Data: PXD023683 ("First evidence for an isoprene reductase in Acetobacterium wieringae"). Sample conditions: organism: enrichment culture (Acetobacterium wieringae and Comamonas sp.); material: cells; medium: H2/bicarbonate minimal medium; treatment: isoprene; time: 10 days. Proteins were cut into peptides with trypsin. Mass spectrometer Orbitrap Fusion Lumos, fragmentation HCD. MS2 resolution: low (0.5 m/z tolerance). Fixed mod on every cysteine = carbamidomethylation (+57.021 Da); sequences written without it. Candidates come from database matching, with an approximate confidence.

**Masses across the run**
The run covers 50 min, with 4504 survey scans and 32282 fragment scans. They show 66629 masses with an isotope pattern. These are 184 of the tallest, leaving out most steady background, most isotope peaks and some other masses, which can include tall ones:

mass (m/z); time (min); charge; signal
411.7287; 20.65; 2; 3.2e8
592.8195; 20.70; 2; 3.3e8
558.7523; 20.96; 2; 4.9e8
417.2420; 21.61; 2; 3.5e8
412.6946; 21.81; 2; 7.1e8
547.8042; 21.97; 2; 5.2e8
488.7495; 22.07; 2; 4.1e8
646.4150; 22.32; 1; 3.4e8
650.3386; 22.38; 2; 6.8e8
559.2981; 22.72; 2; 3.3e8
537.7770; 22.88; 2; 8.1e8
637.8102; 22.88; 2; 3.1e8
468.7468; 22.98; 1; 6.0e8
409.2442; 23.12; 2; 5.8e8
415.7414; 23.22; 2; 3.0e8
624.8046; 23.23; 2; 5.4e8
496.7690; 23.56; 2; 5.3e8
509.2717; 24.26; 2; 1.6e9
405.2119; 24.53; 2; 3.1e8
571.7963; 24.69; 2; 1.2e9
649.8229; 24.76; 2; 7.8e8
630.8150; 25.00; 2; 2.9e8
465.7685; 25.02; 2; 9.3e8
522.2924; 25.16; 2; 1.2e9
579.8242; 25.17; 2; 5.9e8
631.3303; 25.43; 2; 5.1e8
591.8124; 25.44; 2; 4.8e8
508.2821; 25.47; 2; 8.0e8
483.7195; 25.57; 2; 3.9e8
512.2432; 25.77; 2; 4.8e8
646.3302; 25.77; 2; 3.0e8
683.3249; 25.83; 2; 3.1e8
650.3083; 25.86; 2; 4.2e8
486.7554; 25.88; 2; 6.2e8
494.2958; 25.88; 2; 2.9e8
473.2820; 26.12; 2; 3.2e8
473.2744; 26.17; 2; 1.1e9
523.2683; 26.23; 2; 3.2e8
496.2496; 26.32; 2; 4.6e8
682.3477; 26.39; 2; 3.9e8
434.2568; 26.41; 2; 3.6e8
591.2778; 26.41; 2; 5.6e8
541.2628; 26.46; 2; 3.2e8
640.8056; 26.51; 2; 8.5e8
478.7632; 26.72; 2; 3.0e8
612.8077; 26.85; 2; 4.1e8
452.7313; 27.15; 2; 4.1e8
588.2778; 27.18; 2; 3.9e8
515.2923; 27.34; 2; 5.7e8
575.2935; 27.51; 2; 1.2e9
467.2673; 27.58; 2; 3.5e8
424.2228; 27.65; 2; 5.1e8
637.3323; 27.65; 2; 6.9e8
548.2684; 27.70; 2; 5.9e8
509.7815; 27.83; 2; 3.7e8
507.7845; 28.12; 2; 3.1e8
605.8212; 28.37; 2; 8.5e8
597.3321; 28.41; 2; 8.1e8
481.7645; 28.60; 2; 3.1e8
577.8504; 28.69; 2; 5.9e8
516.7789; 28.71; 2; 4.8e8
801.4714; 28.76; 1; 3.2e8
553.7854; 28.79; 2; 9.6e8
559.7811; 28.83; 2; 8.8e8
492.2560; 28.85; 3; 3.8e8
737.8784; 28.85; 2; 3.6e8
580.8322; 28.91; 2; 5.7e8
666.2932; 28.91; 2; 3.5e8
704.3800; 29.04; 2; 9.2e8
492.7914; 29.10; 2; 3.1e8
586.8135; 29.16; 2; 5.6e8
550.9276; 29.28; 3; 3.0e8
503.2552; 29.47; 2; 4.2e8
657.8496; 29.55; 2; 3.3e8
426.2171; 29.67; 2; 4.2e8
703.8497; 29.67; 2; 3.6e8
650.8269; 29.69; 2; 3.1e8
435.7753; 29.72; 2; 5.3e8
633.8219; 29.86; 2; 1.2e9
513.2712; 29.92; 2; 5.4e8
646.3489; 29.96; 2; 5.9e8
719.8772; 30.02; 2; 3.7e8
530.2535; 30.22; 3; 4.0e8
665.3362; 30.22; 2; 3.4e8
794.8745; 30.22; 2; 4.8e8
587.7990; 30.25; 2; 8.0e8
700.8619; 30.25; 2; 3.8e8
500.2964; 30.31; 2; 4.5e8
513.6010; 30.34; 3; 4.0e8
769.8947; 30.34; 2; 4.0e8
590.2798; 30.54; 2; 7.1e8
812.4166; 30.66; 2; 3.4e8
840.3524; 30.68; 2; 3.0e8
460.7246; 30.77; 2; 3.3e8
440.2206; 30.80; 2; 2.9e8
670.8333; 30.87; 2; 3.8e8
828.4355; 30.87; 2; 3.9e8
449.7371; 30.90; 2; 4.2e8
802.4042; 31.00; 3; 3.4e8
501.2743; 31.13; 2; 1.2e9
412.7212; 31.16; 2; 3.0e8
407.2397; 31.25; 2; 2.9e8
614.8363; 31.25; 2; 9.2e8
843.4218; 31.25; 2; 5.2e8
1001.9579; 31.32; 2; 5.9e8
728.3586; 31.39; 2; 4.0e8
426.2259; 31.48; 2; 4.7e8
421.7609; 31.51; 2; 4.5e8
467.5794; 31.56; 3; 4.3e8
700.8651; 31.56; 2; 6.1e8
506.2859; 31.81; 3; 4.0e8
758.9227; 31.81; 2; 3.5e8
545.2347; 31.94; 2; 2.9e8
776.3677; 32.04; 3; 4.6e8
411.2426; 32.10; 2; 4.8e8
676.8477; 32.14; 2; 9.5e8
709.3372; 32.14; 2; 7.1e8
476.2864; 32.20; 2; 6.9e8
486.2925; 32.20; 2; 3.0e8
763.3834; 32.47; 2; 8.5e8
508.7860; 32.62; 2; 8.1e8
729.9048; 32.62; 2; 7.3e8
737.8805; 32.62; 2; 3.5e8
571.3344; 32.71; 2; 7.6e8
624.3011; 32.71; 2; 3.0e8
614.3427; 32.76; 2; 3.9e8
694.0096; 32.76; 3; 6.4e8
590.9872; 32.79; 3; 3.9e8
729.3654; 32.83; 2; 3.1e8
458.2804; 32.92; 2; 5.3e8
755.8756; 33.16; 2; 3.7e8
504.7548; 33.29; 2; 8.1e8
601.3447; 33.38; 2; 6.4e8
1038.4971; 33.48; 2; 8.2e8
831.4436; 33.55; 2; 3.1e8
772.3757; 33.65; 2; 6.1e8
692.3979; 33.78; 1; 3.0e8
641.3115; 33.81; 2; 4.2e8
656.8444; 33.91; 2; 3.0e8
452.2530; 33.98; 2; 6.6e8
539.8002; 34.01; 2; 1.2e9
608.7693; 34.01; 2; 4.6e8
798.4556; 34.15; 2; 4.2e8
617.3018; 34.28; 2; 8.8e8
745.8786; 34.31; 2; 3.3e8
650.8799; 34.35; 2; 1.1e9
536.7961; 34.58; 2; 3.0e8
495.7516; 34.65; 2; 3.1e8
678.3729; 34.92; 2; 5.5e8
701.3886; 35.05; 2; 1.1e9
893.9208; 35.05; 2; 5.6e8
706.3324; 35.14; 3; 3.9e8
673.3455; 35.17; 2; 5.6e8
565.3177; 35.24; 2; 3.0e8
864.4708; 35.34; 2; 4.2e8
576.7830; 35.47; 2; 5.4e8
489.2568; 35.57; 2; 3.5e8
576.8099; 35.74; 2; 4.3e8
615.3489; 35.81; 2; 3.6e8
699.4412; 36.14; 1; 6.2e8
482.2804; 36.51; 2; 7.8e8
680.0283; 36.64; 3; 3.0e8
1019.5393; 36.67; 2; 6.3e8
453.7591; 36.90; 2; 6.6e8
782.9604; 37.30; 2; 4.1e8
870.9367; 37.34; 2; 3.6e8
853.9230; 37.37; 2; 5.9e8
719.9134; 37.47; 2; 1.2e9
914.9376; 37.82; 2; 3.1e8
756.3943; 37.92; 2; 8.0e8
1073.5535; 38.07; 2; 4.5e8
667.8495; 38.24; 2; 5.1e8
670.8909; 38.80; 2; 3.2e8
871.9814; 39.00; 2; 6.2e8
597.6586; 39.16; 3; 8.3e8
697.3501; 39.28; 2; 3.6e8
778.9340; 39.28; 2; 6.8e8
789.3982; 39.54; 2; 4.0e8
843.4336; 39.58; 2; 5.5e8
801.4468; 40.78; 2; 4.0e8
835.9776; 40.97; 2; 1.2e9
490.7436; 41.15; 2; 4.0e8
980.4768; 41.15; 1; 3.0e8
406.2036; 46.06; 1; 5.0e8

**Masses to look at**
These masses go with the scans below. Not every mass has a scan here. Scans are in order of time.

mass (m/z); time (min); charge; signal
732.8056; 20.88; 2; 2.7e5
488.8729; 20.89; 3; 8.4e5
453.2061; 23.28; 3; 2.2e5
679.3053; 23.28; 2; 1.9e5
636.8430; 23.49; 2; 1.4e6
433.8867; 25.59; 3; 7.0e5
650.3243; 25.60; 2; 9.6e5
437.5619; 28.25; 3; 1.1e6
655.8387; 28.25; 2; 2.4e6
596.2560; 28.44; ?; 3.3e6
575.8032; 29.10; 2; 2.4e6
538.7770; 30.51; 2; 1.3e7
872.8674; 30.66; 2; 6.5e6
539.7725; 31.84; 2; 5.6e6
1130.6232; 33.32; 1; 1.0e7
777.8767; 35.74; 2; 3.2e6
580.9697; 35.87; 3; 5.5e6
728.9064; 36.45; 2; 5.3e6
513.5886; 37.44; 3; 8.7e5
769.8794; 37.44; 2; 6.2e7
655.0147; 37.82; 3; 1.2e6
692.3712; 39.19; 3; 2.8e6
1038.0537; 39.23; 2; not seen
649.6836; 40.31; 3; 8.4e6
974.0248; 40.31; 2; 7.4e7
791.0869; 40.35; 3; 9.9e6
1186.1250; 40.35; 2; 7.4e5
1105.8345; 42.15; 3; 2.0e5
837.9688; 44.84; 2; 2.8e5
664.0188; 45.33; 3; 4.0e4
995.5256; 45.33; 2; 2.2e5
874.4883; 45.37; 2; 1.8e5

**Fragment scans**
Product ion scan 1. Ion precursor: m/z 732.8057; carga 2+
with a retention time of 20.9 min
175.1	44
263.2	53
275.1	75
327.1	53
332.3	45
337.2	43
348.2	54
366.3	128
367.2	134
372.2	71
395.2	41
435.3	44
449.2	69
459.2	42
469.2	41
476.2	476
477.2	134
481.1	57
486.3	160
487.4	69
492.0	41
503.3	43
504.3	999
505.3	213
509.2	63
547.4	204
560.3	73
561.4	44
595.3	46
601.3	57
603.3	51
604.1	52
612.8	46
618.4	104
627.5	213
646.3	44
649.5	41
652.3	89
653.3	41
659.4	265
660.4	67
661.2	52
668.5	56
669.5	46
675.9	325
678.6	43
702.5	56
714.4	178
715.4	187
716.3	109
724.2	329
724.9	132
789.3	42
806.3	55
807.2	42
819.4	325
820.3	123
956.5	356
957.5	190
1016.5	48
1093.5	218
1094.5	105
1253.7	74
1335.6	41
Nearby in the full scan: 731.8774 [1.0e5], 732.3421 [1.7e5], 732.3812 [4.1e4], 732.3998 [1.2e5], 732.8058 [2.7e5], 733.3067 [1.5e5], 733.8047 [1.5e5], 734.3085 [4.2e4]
Ion assignments:
175.1 → y(1) +R
449.2 → y(4) +GCG
659.4 → y(6) +PI
819.4 → y(7) +C
956.5 → y(8) +H
1093.5 → y(9) +H
547.4 → y(9)^2+
1253.7 → y(10) +C
627.5 → y(10)^2+
675.9 → y(11)^2+ +P
372.2 → b(3) +NPC
509.2 → b(4) +H
646.3 → b(5) +H
806.3 → b(6) +C
1016.5 → b(8) +PI
789.3 → b(6)-17
481.1 → a(4)
618.4 → a(5)
724.2 → precursor-18^2+
660.4 → y(6) M+1
820.3 → y(7) M+1
957.5 → y(8) M+1
1094.5 → y(9) M+1
Peptide call: NPCHHCPIGCGR
ID confidence: near certain, 99%

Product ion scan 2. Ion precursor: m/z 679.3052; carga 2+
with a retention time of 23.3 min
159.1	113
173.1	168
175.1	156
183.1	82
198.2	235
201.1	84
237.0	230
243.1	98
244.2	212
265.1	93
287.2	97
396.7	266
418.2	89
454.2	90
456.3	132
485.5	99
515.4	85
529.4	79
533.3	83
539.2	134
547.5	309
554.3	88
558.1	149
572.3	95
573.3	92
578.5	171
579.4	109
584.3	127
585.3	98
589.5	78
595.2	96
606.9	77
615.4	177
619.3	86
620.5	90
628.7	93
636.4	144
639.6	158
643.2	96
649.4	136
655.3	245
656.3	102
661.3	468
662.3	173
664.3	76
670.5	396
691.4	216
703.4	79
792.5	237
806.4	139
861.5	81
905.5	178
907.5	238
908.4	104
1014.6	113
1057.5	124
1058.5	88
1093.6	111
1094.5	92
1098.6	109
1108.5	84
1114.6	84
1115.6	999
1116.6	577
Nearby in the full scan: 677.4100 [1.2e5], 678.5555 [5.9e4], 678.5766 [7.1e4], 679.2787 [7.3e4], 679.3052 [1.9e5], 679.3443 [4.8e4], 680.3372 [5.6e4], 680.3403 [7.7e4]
Ion assignments:
175.1 → y(1) +R
456.3 → y(4) +HSG
584.3 → y(5) +Q
655.3 → y(6) +A
792.5 → y(7) +H
396.7 → y(7)^2+
907.5 → y(8) +D
1093.6 → y(9) +W
547.5 → y(9)^2+
265.1 → b(2) +TY
703.4 → b(5) +WDH
1108.5 → b(9)-18
237.0 → a(2)
670.5 → precursor-18^2+
159.1 → W immonium
656.3 → y(6) M+1
908.4 → y(8) M+1
1094.5 → y(9) M+1
Peptide call: TYWDHAQHSGR
ID confidence: near certain, 99%

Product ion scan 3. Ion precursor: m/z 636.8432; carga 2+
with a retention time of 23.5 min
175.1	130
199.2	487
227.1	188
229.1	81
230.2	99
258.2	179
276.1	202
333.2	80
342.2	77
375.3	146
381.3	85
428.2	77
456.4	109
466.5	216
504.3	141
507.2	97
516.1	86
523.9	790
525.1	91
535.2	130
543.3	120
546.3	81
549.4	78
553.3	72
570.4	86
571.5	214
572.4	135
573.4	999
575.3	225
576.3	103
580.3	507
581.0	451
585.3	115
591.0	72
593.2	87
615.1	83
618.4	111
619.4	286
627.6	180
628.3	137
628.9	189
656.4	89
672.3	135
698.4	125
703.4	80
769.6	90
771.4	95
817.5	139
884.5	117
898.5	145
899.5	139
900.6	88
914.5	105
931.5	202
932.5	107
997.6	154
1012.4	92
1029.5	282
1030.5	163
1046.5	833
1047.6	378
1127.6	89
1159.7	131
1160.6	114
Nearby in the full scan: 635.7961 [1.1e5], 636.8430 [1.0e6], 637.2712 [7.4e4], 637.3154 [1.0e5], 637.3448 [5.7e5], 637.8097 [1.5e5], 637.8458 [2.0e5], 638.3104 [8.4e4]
Ion assignments:
276.1 → y(2) +EK
375.3 → y(3) +V
504.3 → y(4) +E
575.3 → y(5) +A
703.4 → y(6) +K
817.5 → y(7) +N
931.5 → y(8) +N
466.5 → y(8)^2+
1046.5 → y(9) +D
523.9 → y(9)^2+
1159.7 → y(10) +L
580.3 → y(10)^2+
227.1 → b(2) +LL
342.2 → b(3) +D
456.4 → b(4) +N
570.4 → b(5) +N
698.4 → b(6) +K
769.6 → b(7) +A
898.5 → b(8) +E
997.6 → b(9) +V
258.2 → y(2)-18
914.5 → y(8)-17
553.3 → b(5)-17
199.2 → a(2)
428.2 → a(4)
576.3 → y(5) M+1
932.5 → y(8) M+1
1047.6 → y(9) M+1
1160.6 → y(10) M+1
Peptide call: LLDNNKAEVEK
ID confidence: near certain, 99%

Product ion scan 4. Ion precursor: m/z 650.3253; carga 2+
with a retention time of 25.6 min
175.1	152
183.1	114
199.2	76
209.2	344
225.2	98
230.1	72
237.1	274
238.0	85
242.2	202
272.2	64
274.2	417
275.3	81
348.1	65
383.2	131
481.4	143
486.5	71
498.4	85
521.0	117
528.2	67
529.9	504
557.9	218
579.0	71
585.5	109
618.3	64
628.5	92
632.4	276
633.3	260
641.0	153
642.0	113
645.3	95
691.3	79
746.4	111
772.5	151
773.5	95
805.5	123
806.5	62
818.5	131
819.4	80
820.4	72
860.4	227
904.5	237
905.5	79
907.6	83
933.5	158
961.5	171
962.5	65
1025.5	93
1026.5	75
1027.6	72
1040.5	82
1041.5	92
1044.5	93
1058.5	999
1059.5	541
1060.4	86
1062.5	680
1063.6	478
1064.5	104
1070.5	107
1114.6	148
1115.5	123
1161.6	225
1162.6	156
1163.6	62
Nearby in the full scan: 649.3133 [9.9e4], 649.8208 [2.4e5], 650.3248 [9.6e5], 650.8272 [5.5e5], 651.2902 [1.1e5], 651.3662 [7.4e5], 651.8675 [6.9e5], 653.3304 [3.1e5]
Ion assignments:
175.1 → y(1) +R
383.2 → y(3) +AH
498.4 → y(4) +D
645.3 → y(5) +F
746.4 → y(6) +T
860.4 → y(7) +N
961.5 → y(8) +T
481.4 → y(8)^2+
1058.5 → y(9) +P
529.9 → y(9)^2+
242.2 → b(2) +LQ
1040.5 → y(9)-18
1041.5 → y(9)-17
225.2 → b(2)-17
962.5 → y(8) M+1
1059.5 → y(9) M+1
Peptide call: LQPTNTFDAHR
ID confidence: near certain, 99%

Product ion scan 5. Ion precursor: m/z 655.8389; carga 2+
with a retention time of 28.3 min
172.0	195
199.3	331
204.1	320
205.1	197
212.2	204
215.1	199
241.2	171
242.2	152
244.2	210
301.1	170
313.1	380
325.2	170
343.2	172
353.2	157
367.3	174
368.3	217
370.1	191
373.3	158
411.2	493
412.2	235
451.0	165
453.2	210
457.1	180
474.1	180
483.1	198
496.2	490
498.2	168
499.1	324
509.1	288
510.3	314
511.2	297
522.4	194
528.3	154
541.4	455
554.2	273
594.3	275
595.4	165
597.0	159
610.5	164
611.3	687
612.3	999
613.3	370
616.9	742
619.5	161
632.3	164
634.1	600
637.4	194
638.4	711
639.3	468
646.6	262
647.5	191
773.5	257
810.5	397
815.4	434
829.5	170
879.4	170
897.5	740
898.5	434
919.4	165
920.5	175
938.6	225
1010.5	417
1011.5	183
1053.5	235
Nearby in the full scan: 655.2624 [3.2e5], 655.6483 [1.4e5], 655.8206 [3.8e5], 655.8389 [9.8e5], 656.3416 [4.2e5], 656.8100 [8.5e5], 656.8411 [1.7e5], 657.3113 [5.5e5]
Ion assignments:
496.2 → y(4)
611.3 → y(5) +D
938.6 → y(8) +TII
1053.5 → y(9) +D
373.3 → b(3) +TRD
474.1 → b(4) +T
815.4 → b(7) +IID
215.1 → y(2)-17
594.3 → y(5)-17
920.5 → y(8)-18
241.2 → b(2)-17
457.1 → b(4)-17
Peptide call: TRDTIIDYTGR
ID confidence: near certain, 99%

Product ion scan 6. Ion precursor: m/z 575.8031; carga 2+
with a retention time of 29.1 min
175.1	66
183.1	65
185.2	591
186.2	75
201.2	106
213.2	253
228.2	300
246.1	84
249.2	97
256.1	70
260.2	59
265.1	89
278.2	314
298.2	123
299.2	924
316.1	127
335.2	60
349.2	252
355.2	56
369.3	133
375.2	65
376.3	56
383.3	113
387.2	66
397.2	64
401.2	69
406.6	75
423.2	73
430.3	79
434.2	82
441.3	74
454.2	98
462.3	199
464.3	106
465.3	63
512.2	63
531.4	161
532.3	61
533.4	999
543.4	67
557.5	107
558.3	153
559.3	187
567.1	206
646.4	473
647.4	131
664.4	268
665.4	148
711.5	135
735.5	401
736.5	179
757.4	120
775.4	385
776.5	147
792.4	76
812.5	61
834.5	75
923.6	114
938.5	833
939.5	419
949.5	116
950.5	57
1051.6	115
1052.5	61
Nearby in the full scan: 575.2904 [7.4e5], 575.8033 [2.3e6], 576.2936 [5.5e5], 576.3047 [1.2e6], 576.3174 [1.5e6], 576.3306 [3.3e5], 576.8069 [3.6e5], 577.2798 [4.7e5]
Ion assignments:
246.1 → y(2) +VK
375.2 → y(3) +E
531.4 → y(5) +GV
646.4 → y(6) +N[+0.9840]
775.4 → y(7) +E
938.5 → y(8) +Y
1051.6 → y(9) +L
213.2 → b(2) +VL
376.3 → b(3) +Y
776.5 → b(7)
228.2 → y(2)-18
757.4 → y(7)-18
185.2 → a(2)
567.1 → precursor-18^2+
532.3 → y(5) M+1
647.4 → y(6) M+1
939.5 → y(8) M+1
1052.5 → y(9) M+1
Peptide call: VLYEN[+0.9840]GVEVK
ID confidence: near certain, 98%

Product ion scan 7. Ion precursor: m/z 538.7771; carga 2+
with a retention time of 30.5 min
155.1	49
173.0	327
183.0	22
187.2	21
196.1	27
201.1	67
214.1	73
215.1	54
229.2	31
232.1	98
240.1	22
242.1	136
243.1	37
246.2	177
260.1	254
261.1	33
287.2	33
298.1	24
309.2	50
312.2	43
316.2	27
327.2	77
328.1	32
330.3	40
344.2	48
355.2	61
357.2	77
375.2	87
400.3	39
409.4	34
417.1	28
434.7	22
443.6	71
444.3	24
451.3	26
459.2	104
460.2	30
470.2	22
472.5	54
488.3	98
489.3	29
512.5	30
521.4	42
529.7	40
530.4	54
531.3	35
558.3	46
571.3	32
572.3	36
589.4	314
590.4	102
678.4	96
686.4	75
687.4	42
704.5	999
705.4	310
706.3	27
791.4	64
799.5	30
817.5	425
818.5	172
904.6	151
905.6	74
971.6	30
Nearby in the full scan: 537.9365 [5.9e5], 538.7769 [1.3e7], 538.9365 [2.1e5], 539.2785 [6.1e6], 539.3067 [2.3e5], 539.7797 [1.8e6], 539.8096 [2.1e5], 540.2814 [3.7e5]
Ion assignments:
246.2 → y(2) +VK
375.2 → y(3) +E
488.3 → y(4) +L
589.4 → y(5) +T
704.5 → y(6) +D
817.5 → y(7) +L
904.6 → y(8) +S
173.0 → b(2) +DG
260.1 → b(3) +S
229.2 → y(2)-17
686.4 → y(6)-18
799.5 → y(7)-18
155.1 → b(2)-18
242.1 → b(3)-18
355.2 → b(4)-18
470.2 → b(5)-18
232.1 → a(3)
489.3 → y(4) M+1
590.4 → y(5) M+1
705.4 → y(6) M+1
818.5 → y(7) M+1
905.6 → y(8) M+1
Peptide call: DGSLDTLEVK
ID confidence: near certain, 99%

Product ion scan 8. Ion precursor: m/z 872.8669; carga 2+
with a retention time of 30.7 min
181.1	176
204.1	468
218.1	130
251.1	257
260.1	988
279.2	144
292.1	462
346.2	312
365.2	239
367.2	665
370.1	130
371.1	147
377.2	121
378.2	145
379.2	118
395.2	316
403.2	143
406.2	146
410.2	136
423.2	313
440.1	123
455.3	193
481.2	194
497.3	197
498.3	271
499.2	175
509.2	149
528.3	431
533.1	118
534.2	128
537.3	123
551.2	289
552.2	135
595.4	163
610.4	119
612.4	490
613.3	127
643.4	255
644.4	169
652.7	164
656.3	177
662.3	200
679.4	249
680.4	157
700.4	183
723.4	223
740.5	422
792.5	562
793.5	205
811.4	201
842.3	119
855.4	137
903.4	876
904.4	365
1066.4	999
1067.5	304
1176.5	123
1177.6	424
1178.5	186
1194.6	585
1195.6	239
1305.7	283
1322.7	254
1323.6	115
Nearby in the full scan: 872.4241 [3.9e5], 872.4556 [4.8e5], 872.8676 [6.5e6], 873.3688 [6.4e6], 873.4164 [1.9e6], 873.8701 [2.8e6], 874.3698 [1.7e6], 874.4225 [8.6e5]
Ion assignments:
204.1 → y(2) +GK
367.2 → y(3) +Y
498.3 → y(4) +M
612.4 → y(5) +N
740.5 → y(6) +Q
903.4 → y(7) +Y
1066.4 → y(8) +Y
1194.6 → y(9) +Q
1322.7 → y(10) +Q
260.1 → b(3) +SGD
423.2 → b(4) +Y
551.2 → b(5) +Q
679.4 → b(6) +Q
842.3 → b(7) +Y
595.4 → y(5)-17
723.4 → y(6)-17
1176.5 → y(9)-18
1177.6 → y(9)-17
533.1 → b(5)-18
534.2 → b(5)-17
662.3 → b(6)-17
395.2 → a(4)
552.2 → b(5) M+1
613.3 → y(5) M+1
904.4 → y(7) M+1
1067.5 → y(8) M+1
1178.5 → y(9)-17 M+1
1195.6 → y(9) M+1
1323.6 → y(10) M+1
Peptide call: SGDYQQYYQNMYGK
ID confidence: near certain, 99%

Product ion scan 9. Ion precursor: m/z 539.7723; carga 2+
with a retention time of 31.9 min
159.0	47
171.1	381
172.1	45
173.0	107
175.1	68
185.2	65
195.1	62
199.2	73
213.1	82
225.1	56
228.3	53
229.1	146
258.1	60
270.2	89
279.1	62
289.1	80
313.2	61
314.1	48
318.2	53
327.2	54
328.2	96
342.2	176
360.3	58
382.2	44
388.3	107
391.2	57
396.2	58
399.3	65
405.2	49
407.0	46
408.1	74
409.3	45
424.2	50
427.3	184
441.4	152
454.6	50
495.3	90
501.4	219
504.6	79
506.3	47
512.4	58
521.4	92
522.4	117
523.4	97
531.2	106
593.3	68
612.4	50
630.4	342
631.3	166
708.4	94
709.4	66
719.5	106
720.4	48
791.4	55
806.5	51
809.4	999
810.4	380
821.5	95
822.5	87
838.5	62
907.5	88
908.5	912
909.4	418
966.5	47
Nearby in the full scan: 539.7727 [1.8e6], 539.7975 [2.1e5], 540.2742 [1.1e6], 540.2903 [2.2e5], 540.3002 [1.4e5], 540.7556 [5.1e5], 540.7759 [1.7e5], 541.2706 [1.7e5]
Ion assignments: no ion series assigned
Peptide call: none found

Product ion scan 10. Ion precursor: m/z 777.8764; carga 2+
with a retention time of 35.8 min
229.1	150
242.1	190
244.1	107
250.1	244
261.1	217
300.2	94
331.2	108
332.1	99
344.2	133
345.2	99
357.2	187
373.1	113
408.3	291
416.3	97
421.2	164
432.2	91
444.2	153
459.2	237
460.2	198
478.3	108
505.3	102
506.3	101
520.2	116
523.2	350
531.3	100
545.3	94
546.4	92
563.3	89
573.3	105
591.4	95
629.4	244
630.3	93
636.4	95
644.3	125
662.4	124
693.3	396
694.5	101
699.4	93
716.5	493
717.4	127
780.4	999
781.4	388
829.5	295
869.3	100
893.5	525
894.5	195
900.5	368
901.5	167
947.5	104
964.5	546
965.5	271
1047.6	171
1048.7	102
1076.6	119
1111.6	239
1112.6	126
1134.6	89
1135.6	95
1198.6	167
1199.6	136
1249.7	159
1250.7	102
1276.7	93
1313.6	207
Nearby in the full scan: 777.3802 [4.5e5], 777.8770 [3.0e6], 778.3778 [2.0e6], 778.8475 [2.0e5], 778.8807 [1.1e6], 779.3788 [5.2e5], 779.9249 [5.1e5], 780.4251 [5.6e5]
Ion assignments:
261.1 → y(2) +NK
408.3 → y(3) +M[+15.9949]
523.2 → y(4) +D
636.4 → y(5) +I
693.3 → y(6) +G
780.4 → y(7) +S
893.5 → y(8) +I
964.5 → y(9) +A
1111.6 → y(10) +F
1198.6 → y(11) +S
1313.6 → y(12) +D
242.1 → b(3) +GAL
357.2 → b(4) +D
444.2 → b(5) +S
591.4 → b(6) +F
662.4 → b(7) +A
244.1 → y(2)-17
505.3 → y(4)-18
573.3 → b(6)-18
644.3 → b(7)-18
1276.7 → b(13)-18
416.3 → a(5)
563.3 → a(6)
694.5 → y(6) M+1
781.4 → y(7) M+1
894.5 → y(8) M+1
965.5 → y(9) M+1
1112.6 → y(10) M+1
1199.6 → y(11) M+1
Peptide call: GALDSFAISGIDM[+15.9949]NK
ID confidence: near certain, 99%

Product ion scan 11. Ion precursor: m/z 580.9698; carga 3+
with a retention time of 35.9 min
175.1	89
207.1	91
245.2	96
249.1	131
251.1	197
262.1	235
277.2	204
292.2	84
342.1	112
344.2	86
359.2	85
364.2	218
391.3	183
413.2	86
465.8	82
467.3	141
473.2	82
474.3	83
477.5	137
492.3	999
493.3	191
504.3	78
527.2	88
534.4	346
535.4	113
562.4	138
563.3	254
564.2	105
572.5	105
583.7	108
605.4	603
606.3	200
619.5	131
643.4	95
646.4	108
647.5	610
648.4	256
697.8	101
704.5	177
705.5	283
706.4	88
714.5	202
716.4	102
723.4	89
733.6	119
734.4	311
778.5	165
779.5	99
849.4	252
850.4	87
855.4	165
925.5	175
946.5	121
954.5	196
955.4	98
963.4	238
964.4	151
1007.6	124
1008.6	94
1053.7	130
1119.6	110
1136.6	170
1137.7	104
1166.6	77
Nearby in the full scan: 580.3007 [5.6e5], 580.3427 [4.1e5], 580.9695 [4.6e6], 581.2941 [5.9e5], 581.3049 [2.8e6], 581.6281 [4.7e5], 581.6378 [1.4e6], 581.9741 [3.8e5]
Ion assignments:
175.1 → y(1) +R
262.1 → y(2) +S
391.3 → y(3) +E
492.3 → y(4) +T
605.4 → y(5) +I
734.4 → y(6) +E
849.4 → y(7) +D
963.4 → y(8) +N
251.1 → b(2) +LH
364.2 → b(3) +I
477.5 → b(4) +L
534.4 → b(5) +G
647.5 → b(6) +I
778.5 → b(7) +M
1007.6 → b(9) +ND
504.3 → b(9)^2+
1136.6 → b(10) +E
245.2 → y(2)-17
474.3 → y(4)-18
716.4 → y(6)-18
619.5 → a(6)
493.3 → y(4) M+1
535.4 → b(5) M+1
606.3 → y(5) M+1
648.4 → b(6) M+1
779.5 → b(7) M+1
850.4 → y(7) M+1
964.4 → y(8) M+1
1008.6 → b(9) M+1
1137.7 → b(10) M+1
Peptide call: LHILGIMNDEITESR
ID confidence: near certain, 99%

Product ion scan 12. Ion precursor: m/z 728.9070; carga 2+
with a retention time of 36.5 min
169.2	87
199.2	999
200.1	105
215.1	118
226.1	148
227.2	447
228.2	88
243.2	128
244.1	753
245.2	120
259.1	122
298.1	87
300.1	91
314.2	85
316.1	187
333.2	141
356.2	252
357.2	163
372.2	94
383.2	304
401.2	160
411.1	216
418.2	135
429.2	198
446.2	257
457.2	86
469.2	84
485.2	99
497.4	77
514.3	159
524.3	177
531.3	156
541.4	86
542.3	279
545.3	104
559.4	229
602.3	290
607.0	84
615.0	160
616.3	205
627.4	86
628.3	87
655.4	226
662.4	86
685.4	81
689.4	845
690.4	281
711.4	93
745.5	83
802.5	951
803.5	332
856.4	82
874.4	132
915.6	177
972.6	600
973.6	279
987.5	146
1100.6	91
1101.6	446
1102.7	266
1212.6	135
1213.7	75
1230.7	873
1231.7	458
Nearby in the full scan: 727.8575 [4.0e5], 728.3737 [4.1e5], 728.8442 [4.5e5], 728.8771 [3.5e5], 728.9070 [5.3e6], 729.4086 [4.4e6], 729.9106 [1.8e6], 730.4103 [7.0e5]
Ion assignments:
244.1 → y(2) +PK
357.2 → y(3) +I
545.3 → y(5) +GM
602.3 → y(6) +G
689.4 → y(7) +S
802.5 → y(8) +I
915.6 → y(9) +I
972.6 → y(10) +G
1101.6 → y(11) +E
1230.7 → y(12) +E
227.2 → b(2) +LI
356.2 → b(3) +E
485.2 → b(4) +E
542.3 → b(5) +G
655.4 → b(6) +I
1100.6 → b(11)
226.1 → y(2)-18
1212.6 → y(12)-18
524.3 → b(5)-18
199.2 → a(2)
514.3 → a(5)
627.4 → a(6)
690.4 → y(7) M+1
803.5 → y(8) M+1
973.6 → y(10) M+1
1102.7 → y(11) M+1
1231.7 → y(12) M+1
Peptide call: LIEEGIISGGMIPK
ID confidence: near certain, 99%

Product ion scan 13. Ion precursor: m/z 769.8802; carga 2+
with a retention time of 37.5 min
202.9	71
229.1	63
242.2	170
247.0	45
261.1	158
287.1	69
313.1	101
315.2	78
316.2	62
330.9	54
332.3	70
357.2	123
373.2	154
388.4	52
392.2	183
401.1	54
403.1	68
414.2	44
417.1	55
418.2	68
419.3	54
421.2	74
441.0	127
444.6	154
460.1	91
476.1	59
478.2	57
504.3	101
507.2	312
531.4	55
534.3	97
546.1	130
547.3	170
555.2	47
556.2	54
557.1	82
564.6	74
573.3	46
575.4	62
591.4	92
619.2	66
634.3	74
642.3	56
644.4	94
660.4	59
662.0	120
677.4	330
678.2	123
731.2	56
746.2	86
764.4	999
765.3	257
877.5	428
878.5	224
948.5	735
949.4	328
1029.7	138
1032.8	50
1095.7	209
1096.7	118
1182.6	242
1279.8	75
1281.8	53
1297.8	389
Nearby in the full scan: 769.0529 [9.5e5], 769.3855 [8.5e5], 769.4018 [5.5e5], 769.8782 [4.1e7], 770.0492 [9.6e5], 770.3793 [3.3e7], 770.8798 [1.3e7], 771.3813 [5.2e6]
Against scan 10, this peptide measures about 15.99 Da lighter. The peaks in common include that scan's b(3), b(4), b(6) and y(2). Shifted by that mass: scan 10's y(3) to 392.2, y(4) to 507.2, y(6) to 677.4, y(7) to 764.4, y(8) to 877.5.
Ion assignments:
261.1 → y(2) +NK
392.2 → y(3) +M
507.2 → y(4) +D
677.4 → y(6) +GI
764.4 → y(7) +S
877.5 → y(8) +I
948.5 → y(9) +A
1095.7 → y(10) +F
1182.6 → y(11) +S
1297.8 → y(12) +D
242.2 → b(3) +GAL
357.2 → b(4) +D
591.4 → b(6) +SF
660.4 → y(6)-17
1279.8 → y(12)-18
573.3 → b(6)-18
634.3 → a(7)
678.2 → y(6) M+1
765.3 → y(7) M+1
878.5 → y(8) M+1
949.4 → y(9) M+1
1096.7 → y(10) M+1
Peptide call: GALDSFAISGIDMNK
ID confidence: near certain, 99%

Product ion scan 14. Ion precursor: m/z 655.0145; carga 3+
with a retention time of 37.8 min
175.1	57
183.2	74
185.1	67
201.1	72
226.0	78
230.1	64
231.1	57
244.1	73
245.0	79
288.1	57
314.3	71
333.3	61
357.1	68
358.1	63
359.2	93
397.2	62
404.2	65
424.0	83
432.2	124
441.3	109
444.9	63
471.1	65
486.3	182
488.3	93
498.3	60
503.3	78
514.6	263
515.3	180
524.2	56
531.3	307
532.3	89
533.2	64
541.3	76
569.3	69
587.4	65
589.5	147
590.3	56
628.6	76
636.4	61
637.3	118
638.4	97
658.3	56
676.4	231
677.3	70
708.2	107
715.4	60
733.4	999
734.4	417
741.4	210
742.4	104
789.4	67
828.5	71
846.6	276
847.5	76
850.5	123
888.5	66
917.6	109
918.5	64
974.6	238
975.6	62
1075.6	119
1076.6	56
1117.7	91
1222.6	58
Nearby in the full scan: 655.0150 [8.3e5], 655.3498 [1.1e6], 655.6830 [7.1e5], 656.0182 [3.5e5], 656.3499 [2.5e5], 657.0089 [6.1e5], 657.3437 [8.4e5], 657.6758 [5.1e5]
Ion assignments:
175.1 → y(1) +R
359.2 → y(3) +IA
488.3 → y(4) +E
589.5 → y(5) +T
676.4 → y(6) +S
733.4 → y(7) +G
846.6 → y(8) +L
424.0 → y(8)^2+
917.6 → y(9) +A
974.6 → y(10) +G
1075.6 → y(11) +T
1222.6 → y(12) +F
432.2 → b(4)
531.3 → b(5) +V
741.4 → b(7) +PI
888.5 → b(8) +F
1117.7 → b(11) +TGA
658.3 → y(6)-18
715.4 → y(7)-18
828.5 → y(8)-18
486.3 → b(9)-18^2+
850.5 → b(17)-18^2+
404.2 → a(4)
503.3 → a(5)
532.3 → b(5) M+1
590.3 → y(5) M+1
677.3 → y(6) M+1
734.4 → y(7) M+1
742.4 → b(7) M+1
847.5 → y(8) M+1
918.5 → y(9) M+1
975.6 → y(10) M+1
1076.6 → y(11) M+1
Peptide call: VAM[+15.9949]NVPIFTGALGSTEIAR
ID confidence: near certain, 99%

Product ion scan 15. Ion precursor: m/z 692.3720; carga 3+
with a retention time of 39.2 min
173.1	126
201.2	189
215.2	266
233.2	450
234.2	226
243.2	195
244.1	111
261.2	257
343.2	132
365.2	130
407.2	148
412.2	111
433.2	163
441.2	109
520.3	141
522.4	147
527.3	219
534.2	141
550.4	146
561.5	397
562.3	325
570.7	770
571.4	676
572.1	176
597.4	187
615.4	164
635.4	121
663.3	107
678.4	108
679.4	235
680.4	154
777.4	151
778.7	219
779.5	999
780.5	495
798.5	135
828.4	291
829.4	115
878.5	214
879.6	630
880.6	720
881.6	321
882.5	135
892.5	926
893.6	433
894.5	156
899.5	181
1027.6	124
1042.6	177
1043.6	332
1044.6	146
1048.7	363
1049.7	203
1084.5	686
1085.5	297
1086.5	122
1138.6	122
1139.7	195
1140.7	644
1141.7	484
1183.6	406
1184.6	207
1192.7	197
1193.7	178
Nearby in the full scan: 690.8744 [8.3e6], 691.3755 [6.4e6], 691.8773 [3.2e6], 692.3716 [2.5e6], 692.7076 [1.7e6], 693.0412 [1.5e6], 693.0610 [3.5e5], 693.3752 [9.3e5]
Ion assignments:
407.2 → y(3) +FLK
522.4 → y(4) +D
635.4 → y(5) +I
779.5 → y(7) +SG
892.5 → y(8) +I
1048.7 → y(10) +GV
412.2 → b(4)
527.3 → b(5) +D
828.4 → b(8) +GED
1027.6 → b(10) +AQ
1084.5 → b(11) +G
1183.6 → b(12) +V
777.4 → b(16)^2+
243.2 → y(2)-17
615.4 → y(12)-18^2+
899.5 → b(9) or b(18)-18^2+
780.5 → y(7) M+1
829.4 → b(8) M+1
893.6 → y(8) M+1
1049.7 → y(10) M+1
1085.5 → b(11) M+1
1184.6 → b(12) M+1
Peptide call: KLGIDGEDAQGVISGIDFLK
ID confidence: near certain, 99%

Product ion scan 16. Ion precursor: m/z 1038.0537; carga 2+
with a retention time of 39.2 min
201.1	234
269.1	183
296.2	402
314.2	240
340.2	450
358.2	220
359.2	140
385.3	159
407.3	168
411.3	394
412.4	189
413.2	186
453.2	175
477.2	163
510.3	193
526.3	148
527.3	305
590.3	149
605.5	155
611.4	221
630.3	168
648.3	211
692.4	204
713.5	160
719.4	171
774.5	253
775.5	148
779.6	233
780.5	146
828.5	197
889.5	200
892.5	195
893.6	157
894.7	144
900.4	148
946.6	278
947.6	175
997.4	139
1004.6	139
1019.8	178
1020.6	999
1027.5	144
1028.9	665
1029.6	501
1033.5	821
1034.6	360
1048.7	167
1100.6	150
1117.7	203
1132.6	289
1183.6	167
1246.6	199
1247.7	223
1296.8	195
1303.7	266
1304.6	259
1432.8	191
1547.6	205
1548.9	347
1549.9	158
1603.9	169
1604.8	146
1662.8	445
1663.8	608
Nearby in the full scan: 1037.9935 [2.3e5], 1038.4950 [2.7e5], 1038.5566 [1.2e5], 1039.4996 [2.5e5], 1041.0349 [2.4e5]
The same neutral mass as scan 15, in a different charge state and at about the same time. Recurring here: that scan's b(5), b(8), b(10), b(12), y(3), y(7), y(8) and y(10).
Ion assignments:
407.3 → y(3) +FLK
692.4 → y(6) +GID
779.6 → y(7) +S
892.5 → y(8) +I
1048.7 → y(10) +GV
1247.7 → y(12) +AQ
1548.9 → y(15) +GED
1663.8 → y(16) +D
527.3 → b(5)
713.5 → b(7) +GE
828.5 → b(8) +D
1027.5 → b(10) +AQ
1183.6 → b(12) +GV
1296.8 → b(13) +I
510.3 → b(5)-17
1028.9 → precursor-18^2+
780.5 → y(7) M+1
1549.9 → y(15) M+1
Peptide call: KLGIDGEDAQGVISGIDFLK
ID confidence: very likely, 90%

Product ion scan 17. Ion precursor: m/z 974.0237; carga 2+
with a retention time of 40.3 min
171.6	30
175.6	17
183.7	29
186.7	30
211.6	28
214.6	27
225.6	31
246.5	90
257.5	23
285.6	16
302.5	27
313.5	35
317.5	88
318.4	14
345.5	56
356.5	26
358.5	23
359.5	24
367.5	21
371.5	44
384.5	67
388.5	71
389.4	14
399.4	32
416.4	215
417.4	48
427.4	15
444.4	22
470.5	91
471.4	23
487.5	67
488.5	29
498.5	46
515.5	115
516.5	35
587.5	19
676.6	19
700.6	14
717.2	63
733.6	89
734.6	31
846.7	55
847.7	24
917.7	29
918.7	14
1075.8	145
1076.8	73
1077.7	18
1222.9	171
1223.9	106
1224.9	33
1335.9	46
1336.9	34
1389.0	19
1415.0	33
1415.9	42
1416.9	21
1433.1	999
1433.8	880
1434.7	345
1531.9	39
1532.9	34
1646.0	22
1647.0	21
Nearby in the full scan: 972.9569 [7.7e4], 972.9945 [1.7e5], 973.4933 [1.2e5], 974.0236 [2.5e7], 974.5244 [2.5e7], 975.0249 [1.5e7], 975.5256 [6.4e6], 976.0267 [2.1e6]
Relative to scan 14, the neutral mass is about 15.99 Da lighter. Recurring here: scan 14's y(3), y(4), y(6), y(7), y(8), y(9), y(11) and y(12). Shifted by that mass: scan 14's b(4) to 416.4, b(5) to 515.5.
Ion assignments:
246.5 → y(2) +AR
359.5 → y(3) +I
488.5 → y(4) +E
676.6 → y(6) +ST
733.6 → y(7) +G
846.7 → y(8) +L
917.7 → y(9) +A
1075.8 → y(11) +TG
1222.9 → y(12) +F
1335.9 → y(13) +I
1433.1 → y(14) +P
717.2 → y(14)^2+
1531.9 → y(15) +V
1646.0 → y(16) +N
302.5 → b(3) +VAM
416.4 → b(4) +N
515.5 → b(5) +V
470.5 → y(4)-18
1415.0 → y(14)-18
1415.9 → y(14)-17
399.4 → b(4)-17
498.5 → b(5)-17
388.5 → a(4)
487.5 → a(5)
417.4 → b(4) M+1
516.5 → b(5) M+1
734.6 → y(7) M+1
847.7 → y(8) M+1
918.7 → y(9) M+1
1076.8 → y(11) M+1
1223.9 → y(12) M+1
1336.9 → y(13) M+1
1416.9 → y(14)-17 M+1
1532.9 → y(15) M+1
1647.0 → y(16) M+1
Peptide call: VAMNVPIFTGALGSTEIAR
ID confidence: near certain, 99%

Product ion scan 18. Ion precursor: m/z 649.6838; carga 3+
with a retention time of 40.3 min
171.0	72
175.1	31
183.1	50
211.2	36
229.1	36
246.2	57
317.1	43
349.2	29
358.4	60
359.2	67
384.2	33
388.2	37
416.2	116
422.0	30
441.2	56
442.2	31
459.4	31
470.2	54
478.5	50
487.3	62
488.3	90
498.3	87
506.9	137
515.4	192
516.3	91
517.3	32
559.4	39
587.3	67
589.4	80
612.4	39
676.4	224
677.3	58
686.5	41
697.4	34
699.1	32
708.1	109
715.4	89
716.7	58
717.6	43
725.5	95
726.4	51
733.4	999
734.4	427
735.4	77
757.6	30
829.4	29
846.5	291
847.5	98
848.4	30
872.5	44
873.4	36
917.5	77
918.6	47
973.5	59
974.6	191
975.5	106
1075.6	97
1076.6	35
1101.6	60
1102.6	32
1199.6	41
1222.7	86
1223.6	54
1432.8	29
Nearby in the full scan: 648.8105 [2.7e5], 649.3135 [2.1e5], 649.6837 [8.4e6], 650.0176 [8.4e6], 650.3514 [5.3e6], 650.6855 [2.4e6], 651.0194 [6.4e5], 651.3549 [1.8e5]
Same neutral mass as scan 17, in a different charge state and at about the same time. Shared peaks include that scan's y(4), y(6), y(7), y(8), y(9), y(11), y(12) and y(14).
Ion assignments:
175.1 → y(1) +R
246.2 → y(2) +A
359.2 → y(3) +I
488.3 → y(4) +E
589.4 → y(5) +T
676.4 → y(6) +S
733.4 → y(7) +G
846.5 → y(8) +L
917.5 → y(9) +A
459.4 → y(9)^2+
974.6 → y(10) +G
1075.6 → y(11) +T
1222.7 → y(12) +F
1432.8 → y(14) +PI
416.2 → b(4)
515.4 → b(5) +V
612.4 → b(6) +P
725.5 → b(7) +I
872.5 → b(8) +F
973.5 → b(9) +T
1101.6 → b(11) +GA
470.2 → y(4)-18
715.4 → y(7)-18
708.1 → y(14)-18^2+
498.3 → b(5)-17
506.9 → b(10)-18^2+
388.2 → a(4)
697.4 → a(7)
677.3 → y(6) M+1
726.4 → b(7) M+1
734.4 → y(7) M+1
847.5 → y(8) M+1
918.6 → y(9) M+1
975.5 → y(10) M+1
1076.6 → y(11) M+1
1102.6 → b(11) M+1
1223.6 → y(12) M+1
Peptide call: VAMNVPIFTGALGSTEIAR
ID confidence: near certain, 99%

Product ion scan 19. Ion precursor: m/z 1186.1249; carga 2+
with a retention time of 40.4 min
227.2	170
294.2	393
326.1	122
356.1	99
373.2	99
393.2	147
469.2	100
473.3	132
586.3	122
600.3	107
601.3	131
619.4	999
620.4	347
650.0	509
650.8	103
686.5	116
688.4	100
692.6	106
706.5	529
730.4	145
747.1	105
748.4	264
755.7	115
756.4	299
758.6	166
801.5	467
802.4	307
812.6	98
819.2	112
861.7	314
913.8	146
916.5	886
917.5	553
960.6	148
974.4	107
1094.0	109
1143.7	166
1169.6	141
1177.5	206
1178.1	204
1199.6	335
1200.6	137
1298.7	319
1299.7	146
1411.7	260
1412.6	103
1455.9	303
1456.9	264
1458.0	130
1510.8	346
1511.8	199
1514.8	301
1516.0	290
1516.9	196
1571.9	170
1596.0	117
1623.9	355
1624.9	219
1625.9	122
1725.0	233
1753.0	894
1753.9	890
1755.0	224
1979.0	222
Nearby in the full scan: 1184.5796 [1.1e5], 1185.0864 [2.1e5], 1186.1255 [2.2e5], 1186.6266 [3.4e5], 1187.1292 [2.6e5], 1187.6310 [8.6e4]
Ion assignments:
294.2 → y(2) +FK
393.2 → y(3) +V
619.4 → y(5) +PE
748.4 → y(6) +E
861.7 → y(7) +L
960.6 → y(8) +V
1455.9 → y(13)
373.2 → b(3) +RSE
686.5 → b(6) +LSL
801.5 → b(7) +D
916.5 → b(8) +D
1199.6 → b(11) +GPE
600.3 → b(11)^2+
1298.7 → b(12) +V
650.0 → b(12)^2+
1411.7 → b(13) +L
706.5 → b(13)^2+
1510.8 → b(14) +V
1623.9 → b(15) +L
812.6 → b(15)^2+
1753.0 → b(16) +E
1979.0 → b(18) +PE
730.4 → y(6)-18
227.2 → b(2)-17
356.1 → b(3)-17
469.2 → b(4)-17
1725.0 → a(16)
1177.5 → precursor-18^2+
620.4 → y(5) M+1
802.4 → b(7) M+1
917.5 → b(8) M+1
1200.6 → b(11) M+1
1299.7 → b(12) M+1
1412.6 → b(13) M+1
1456.9 → y(13) M+1
1511.8 → b(14) M+1
1624.9 → b(15) M+1
1753.9 → b(16) M+1
Peptide call: RSELSLDDGPEVLVLEPEVFK
ID confidence: near certain, 99%

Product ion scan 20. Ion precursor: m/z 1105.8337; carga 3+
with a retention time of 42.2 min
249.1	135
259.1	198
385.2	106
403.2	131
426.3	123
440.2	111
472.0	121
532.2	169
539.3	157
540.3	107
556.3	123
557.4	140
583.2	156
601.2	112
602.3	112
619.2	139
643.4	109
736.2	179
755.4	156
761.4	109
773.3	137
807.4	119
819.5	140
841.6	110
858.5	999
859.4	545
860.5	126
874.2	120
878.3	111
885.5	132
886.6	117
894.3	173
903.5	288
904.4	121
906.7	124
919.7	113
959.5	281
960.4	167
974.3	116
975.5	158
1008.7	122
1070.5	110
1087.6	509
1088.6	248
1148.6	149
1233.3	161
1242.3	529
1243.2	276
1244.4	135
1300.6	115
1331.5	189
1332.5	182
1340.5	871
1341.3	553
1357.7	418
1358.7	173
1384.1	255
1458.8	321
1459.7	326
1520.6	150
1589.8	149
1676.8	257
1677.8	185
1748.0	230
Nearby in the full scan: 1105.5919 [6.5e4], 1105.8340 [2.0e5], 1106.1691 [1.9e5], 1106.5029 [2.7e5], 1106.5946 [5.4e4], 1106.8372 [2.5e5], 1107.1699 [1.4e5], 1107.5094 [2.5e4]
Ion assignments:
426.3 → y(4)
557.4 → y(5) +M
761.4 → y(7) +GF
858.5 → y(8) +P
959.5 → y(9) +T
1087.6 → y(10) +Q
1300.6 → y(13) +GGV
1357.7 → y(14) +G
1458.8 → y(15) +T
1589.8 → y(16) +M
1676.8 → y(17) +S
1748.0 → y(18) +A
1242.3 → y(25)^2+
1340.5 → y(27)^2+ +PV
1384.1 → y(28)^2+ +S
1520.6 → y(31)^2+ +GDT
1008.7 → b(20)^2+
539.3 → y(5)-18
1070.5 → y(10)-17
1233.3 → y(25)-18^2+
259.1 → b(2)-18
532.2 → b(5)-18
619.2 → b(6)-18
249.1 → a(2)
859.4 → y(8) M+1
960.4 → y(9) M+1
1088.6 → y(10) M+1
1358.7 → y(14) M+1
1459.7 → y(15) M+1
1677.8 → y(17) M+1
Peptide call: EFGDTSPVGMTFGELASMTGGGVQTPGFMGHGR
ID confidence: near certain, 99%

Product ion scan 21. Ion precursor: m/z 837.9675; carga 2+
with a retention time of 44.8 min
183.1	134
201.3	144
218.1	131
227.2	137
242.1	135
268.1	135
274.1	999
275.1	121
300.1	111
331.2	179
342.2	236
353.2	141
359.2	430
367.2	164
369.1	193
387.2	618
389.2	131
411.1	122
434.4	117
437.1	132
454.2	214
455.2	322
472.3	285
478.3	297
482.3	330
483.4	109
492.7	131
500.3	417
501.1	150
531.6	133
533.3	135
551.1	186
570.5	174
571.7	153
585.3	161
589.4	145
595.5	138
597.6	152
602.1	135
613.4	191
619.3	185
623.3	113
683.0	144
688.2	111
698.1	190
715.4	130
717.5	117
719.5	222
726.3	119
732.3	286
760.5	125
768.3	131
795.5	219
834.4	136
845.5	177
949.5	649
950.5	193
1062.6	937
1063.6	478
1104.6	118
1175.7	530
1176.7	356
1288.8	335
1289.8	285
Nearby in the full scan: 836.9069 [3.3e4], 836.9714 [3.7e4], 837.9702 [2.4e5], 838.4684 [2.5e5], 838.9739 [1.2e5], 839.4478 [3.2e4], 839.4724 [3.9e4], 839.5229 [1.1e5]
Ion assignments:
218.1 → y(2) +AK
331.2 → y(3) +L
478.3 → y(4) +F
719.5 → y(6) +IQ
834.4 → y(7) +D
949.5 → y(8) +D
1062.6 → y(9) +I
1175.7 → y(10) +L
1288.8 → y(11) +L
274.1 → b(3) +SAD
387.2 → b(4) +I
500.3 → b(5) +L
613.4 → b(6) +L
482.3 → b(5)-18
359.2 → a(4)
472.3 → a(5)
585.3 → a(6)
483.4 → b(5)-18 M+1
950.5 → y(8) M+1
1063.6 → y(9) M+1
1176.7 → y(10) M+1
1289.8 → y(11) M+1
Peptide call: SADILLIDDIQFLAK
ID confidence: near certain, 99%

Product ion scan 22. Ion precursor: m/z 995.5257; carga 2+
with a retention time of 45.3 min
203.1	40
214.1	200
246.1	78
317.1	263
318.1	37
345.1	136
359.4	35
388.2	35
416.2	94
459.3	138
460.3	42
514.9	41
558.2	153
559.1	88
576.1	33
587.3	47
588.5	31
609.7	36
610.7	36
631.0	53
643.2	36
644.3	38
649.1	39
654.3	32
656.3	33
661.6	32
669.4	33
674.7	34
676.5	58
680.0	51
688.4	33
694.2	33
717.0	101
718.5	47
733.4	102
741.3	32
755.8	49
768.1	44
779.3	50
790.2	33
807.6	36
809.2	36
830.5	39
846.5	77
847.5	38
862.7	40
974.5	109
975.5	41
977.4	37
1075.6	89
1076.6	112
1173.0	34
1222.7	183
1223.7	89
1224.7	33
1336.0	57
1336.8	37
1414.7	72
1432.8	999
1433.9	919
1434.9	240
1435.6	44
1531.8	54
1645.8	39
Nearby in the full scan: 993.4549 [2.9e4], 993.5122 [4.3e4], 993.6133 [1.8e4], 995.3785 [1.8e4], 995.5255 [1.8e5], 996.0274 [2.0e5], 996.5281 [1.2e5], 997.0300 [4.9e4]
Against scan 17, this peptide measures about 43.00 Da heavier. Recurring here: that scan's y(7), y(8), y(11), y(12), y(14), y(14)^2+, y(15) and y(16). Shifted by that mass: scan 17's b(3) to 345.1, b(4) to 459.3, b(5) to 558.2.
Ion assignments:
246.1 → y(2) +AR
359.4 → y(3) +I
676.5 → y(6) +STE
733.4 → y(7) +G
846.5 → y(8) +L
974.5 → y(10) +GA
1075.6 → y(11) +T
1222.7 → y(12) +F
1432.8 → y(14) +PI
717.0 → y(14)^2+
1531.8 → y(15) +V
1645.8 → y(16) +N
214.1 → b(2) +[+43.0058]-VA
345.1 → b(3) +M
459.3 → b(4) +N
558.2 → b(5) +V
1414.7 → y(14)-18
317.1 → a(3)
460.3 → b(4) M+1
847.5 → y(8) M+1
975.5 → y(10) M+1
1223.7 → y(12) M+1
1433.9 → y(14) M+1
Peptide call: [+43.0058]-VAMNVPIFTGALGSTEIAR
ID confidence: very likely, 90%

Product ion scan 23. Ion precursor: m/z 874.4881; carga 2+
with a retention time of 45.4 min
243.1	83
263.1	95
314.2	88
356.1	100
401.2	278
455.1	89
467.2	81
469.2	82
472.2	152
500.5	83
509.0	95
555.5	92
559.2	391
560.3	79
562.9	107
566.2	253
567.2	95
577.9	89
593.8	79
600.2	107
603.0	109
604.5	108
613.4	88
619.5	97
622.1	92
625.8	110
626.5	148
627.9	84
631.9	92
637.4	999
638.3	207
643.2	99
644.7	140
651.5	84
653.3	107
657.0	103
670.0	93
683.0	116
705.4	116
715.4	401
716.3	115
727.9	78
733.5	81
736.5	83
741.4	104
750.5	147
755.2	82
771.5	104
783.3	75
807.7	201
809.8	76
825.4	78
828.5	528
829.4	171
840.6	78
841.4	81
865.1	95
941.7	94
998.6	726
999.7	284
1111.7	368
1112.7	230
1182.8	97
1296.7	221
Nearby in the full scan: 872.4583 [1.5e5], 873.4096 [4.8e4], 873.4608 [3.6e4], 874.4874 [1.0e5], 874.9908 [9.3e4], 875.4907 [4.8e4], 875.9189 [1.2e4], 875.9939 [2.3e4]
Ion assignments:
401.2 → y(3) +PER
472.2 → y(4) +A
559.2 → y(5) +S
715.4 → y(7) +GV
828.5 → y(8) +L
941.7 → y(9) +I
998.6 → y(10) +G
1111.7 → y(11) +L
1182.8 → y(12) +A
1296.7 → y(13) +N
566.2 → b(5)
637.4 → b(6) +A
750.5 → b(7) +L
560.3 → y(5) M+1
567.2 → b(5) M+1
638.3 → b(6) M+1
716.3 → y(7) M+1
829.4 → y(8) M+1
999.7 → y(10) M+1
1112.7 → y(11) M+1
Peptide call: [-17.0265]-QVIQNALGILGVSAPER
ID confidence: near certain, 99%

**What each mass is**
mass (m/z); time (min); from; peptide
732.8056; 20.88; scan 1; NPCHHCPIGCGR
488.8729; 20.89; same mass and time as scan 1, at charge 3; NPCHHCPIGCGR
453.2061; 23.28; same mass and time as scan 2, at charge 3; TYWDHAQHSGR
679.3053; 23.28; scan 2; TYWDHAQHSGR
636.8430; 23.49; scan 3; LLDNNKAEVEK
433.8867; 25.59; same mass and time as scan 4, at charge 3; LQPTNTFDAHR
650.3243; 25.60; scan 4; LQPTNTFDAHR
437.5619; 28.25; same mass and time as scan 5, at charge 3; TRDTIIDYTGR
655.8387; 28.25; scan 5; TRDTIIDYTGR
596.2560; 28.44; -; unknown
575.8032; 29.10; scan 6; VLYEN[+0.9840]GVEVK
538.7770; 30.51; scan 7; DGSLDTLEVK
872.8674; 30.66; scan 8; SGDYQQYYQNMYGK
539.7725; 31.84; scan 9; unknown
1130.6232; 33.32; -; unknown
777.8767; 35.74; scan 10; GALDSFAISGIDM[+15.9949]NK
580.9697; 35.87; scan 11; LHILGIMNDEITESR
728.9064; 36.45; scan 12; LIEEGIISGGMIPK
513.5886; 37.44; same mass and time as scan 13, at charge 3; GALDSFAISGIDMNK
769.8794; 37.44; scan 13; GALDSFAISGIDMNK
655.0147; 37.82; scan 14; VAM[+15.9949]NVPIFTGALGSTEIAR
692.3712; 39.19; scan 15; KLGIDGEDAQGVISGIDFLK
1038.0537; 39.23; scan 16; KLGIDGEDAQGVISGIDFLK
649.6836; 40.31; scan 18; VAMNVPIFTGALGSTEIAR
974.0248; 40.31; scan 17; VAMNVPIFTGALGSTEIAR
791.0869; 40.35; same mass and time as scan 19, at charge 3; RSELSLDDGPEVLVLEPEVFK
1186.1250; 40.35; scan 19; RSELSLDDGPEVLVLEPEVFK
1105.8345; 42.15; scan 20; EFGDTSPVGMTFGELASMTGGGVQTPGFMGHGR
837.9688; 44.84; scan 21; SADILLIDDIQFLAK
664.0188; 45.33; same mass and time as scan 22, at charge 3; [+43.0058]-VAMNVPIFTGALGSTEIAR
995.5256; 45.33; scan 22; [+43.0058]-VAMNVPIFTGALGSTEIAR
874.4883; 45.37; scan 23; [-17.0265]-QVIQNALGILGVSAPER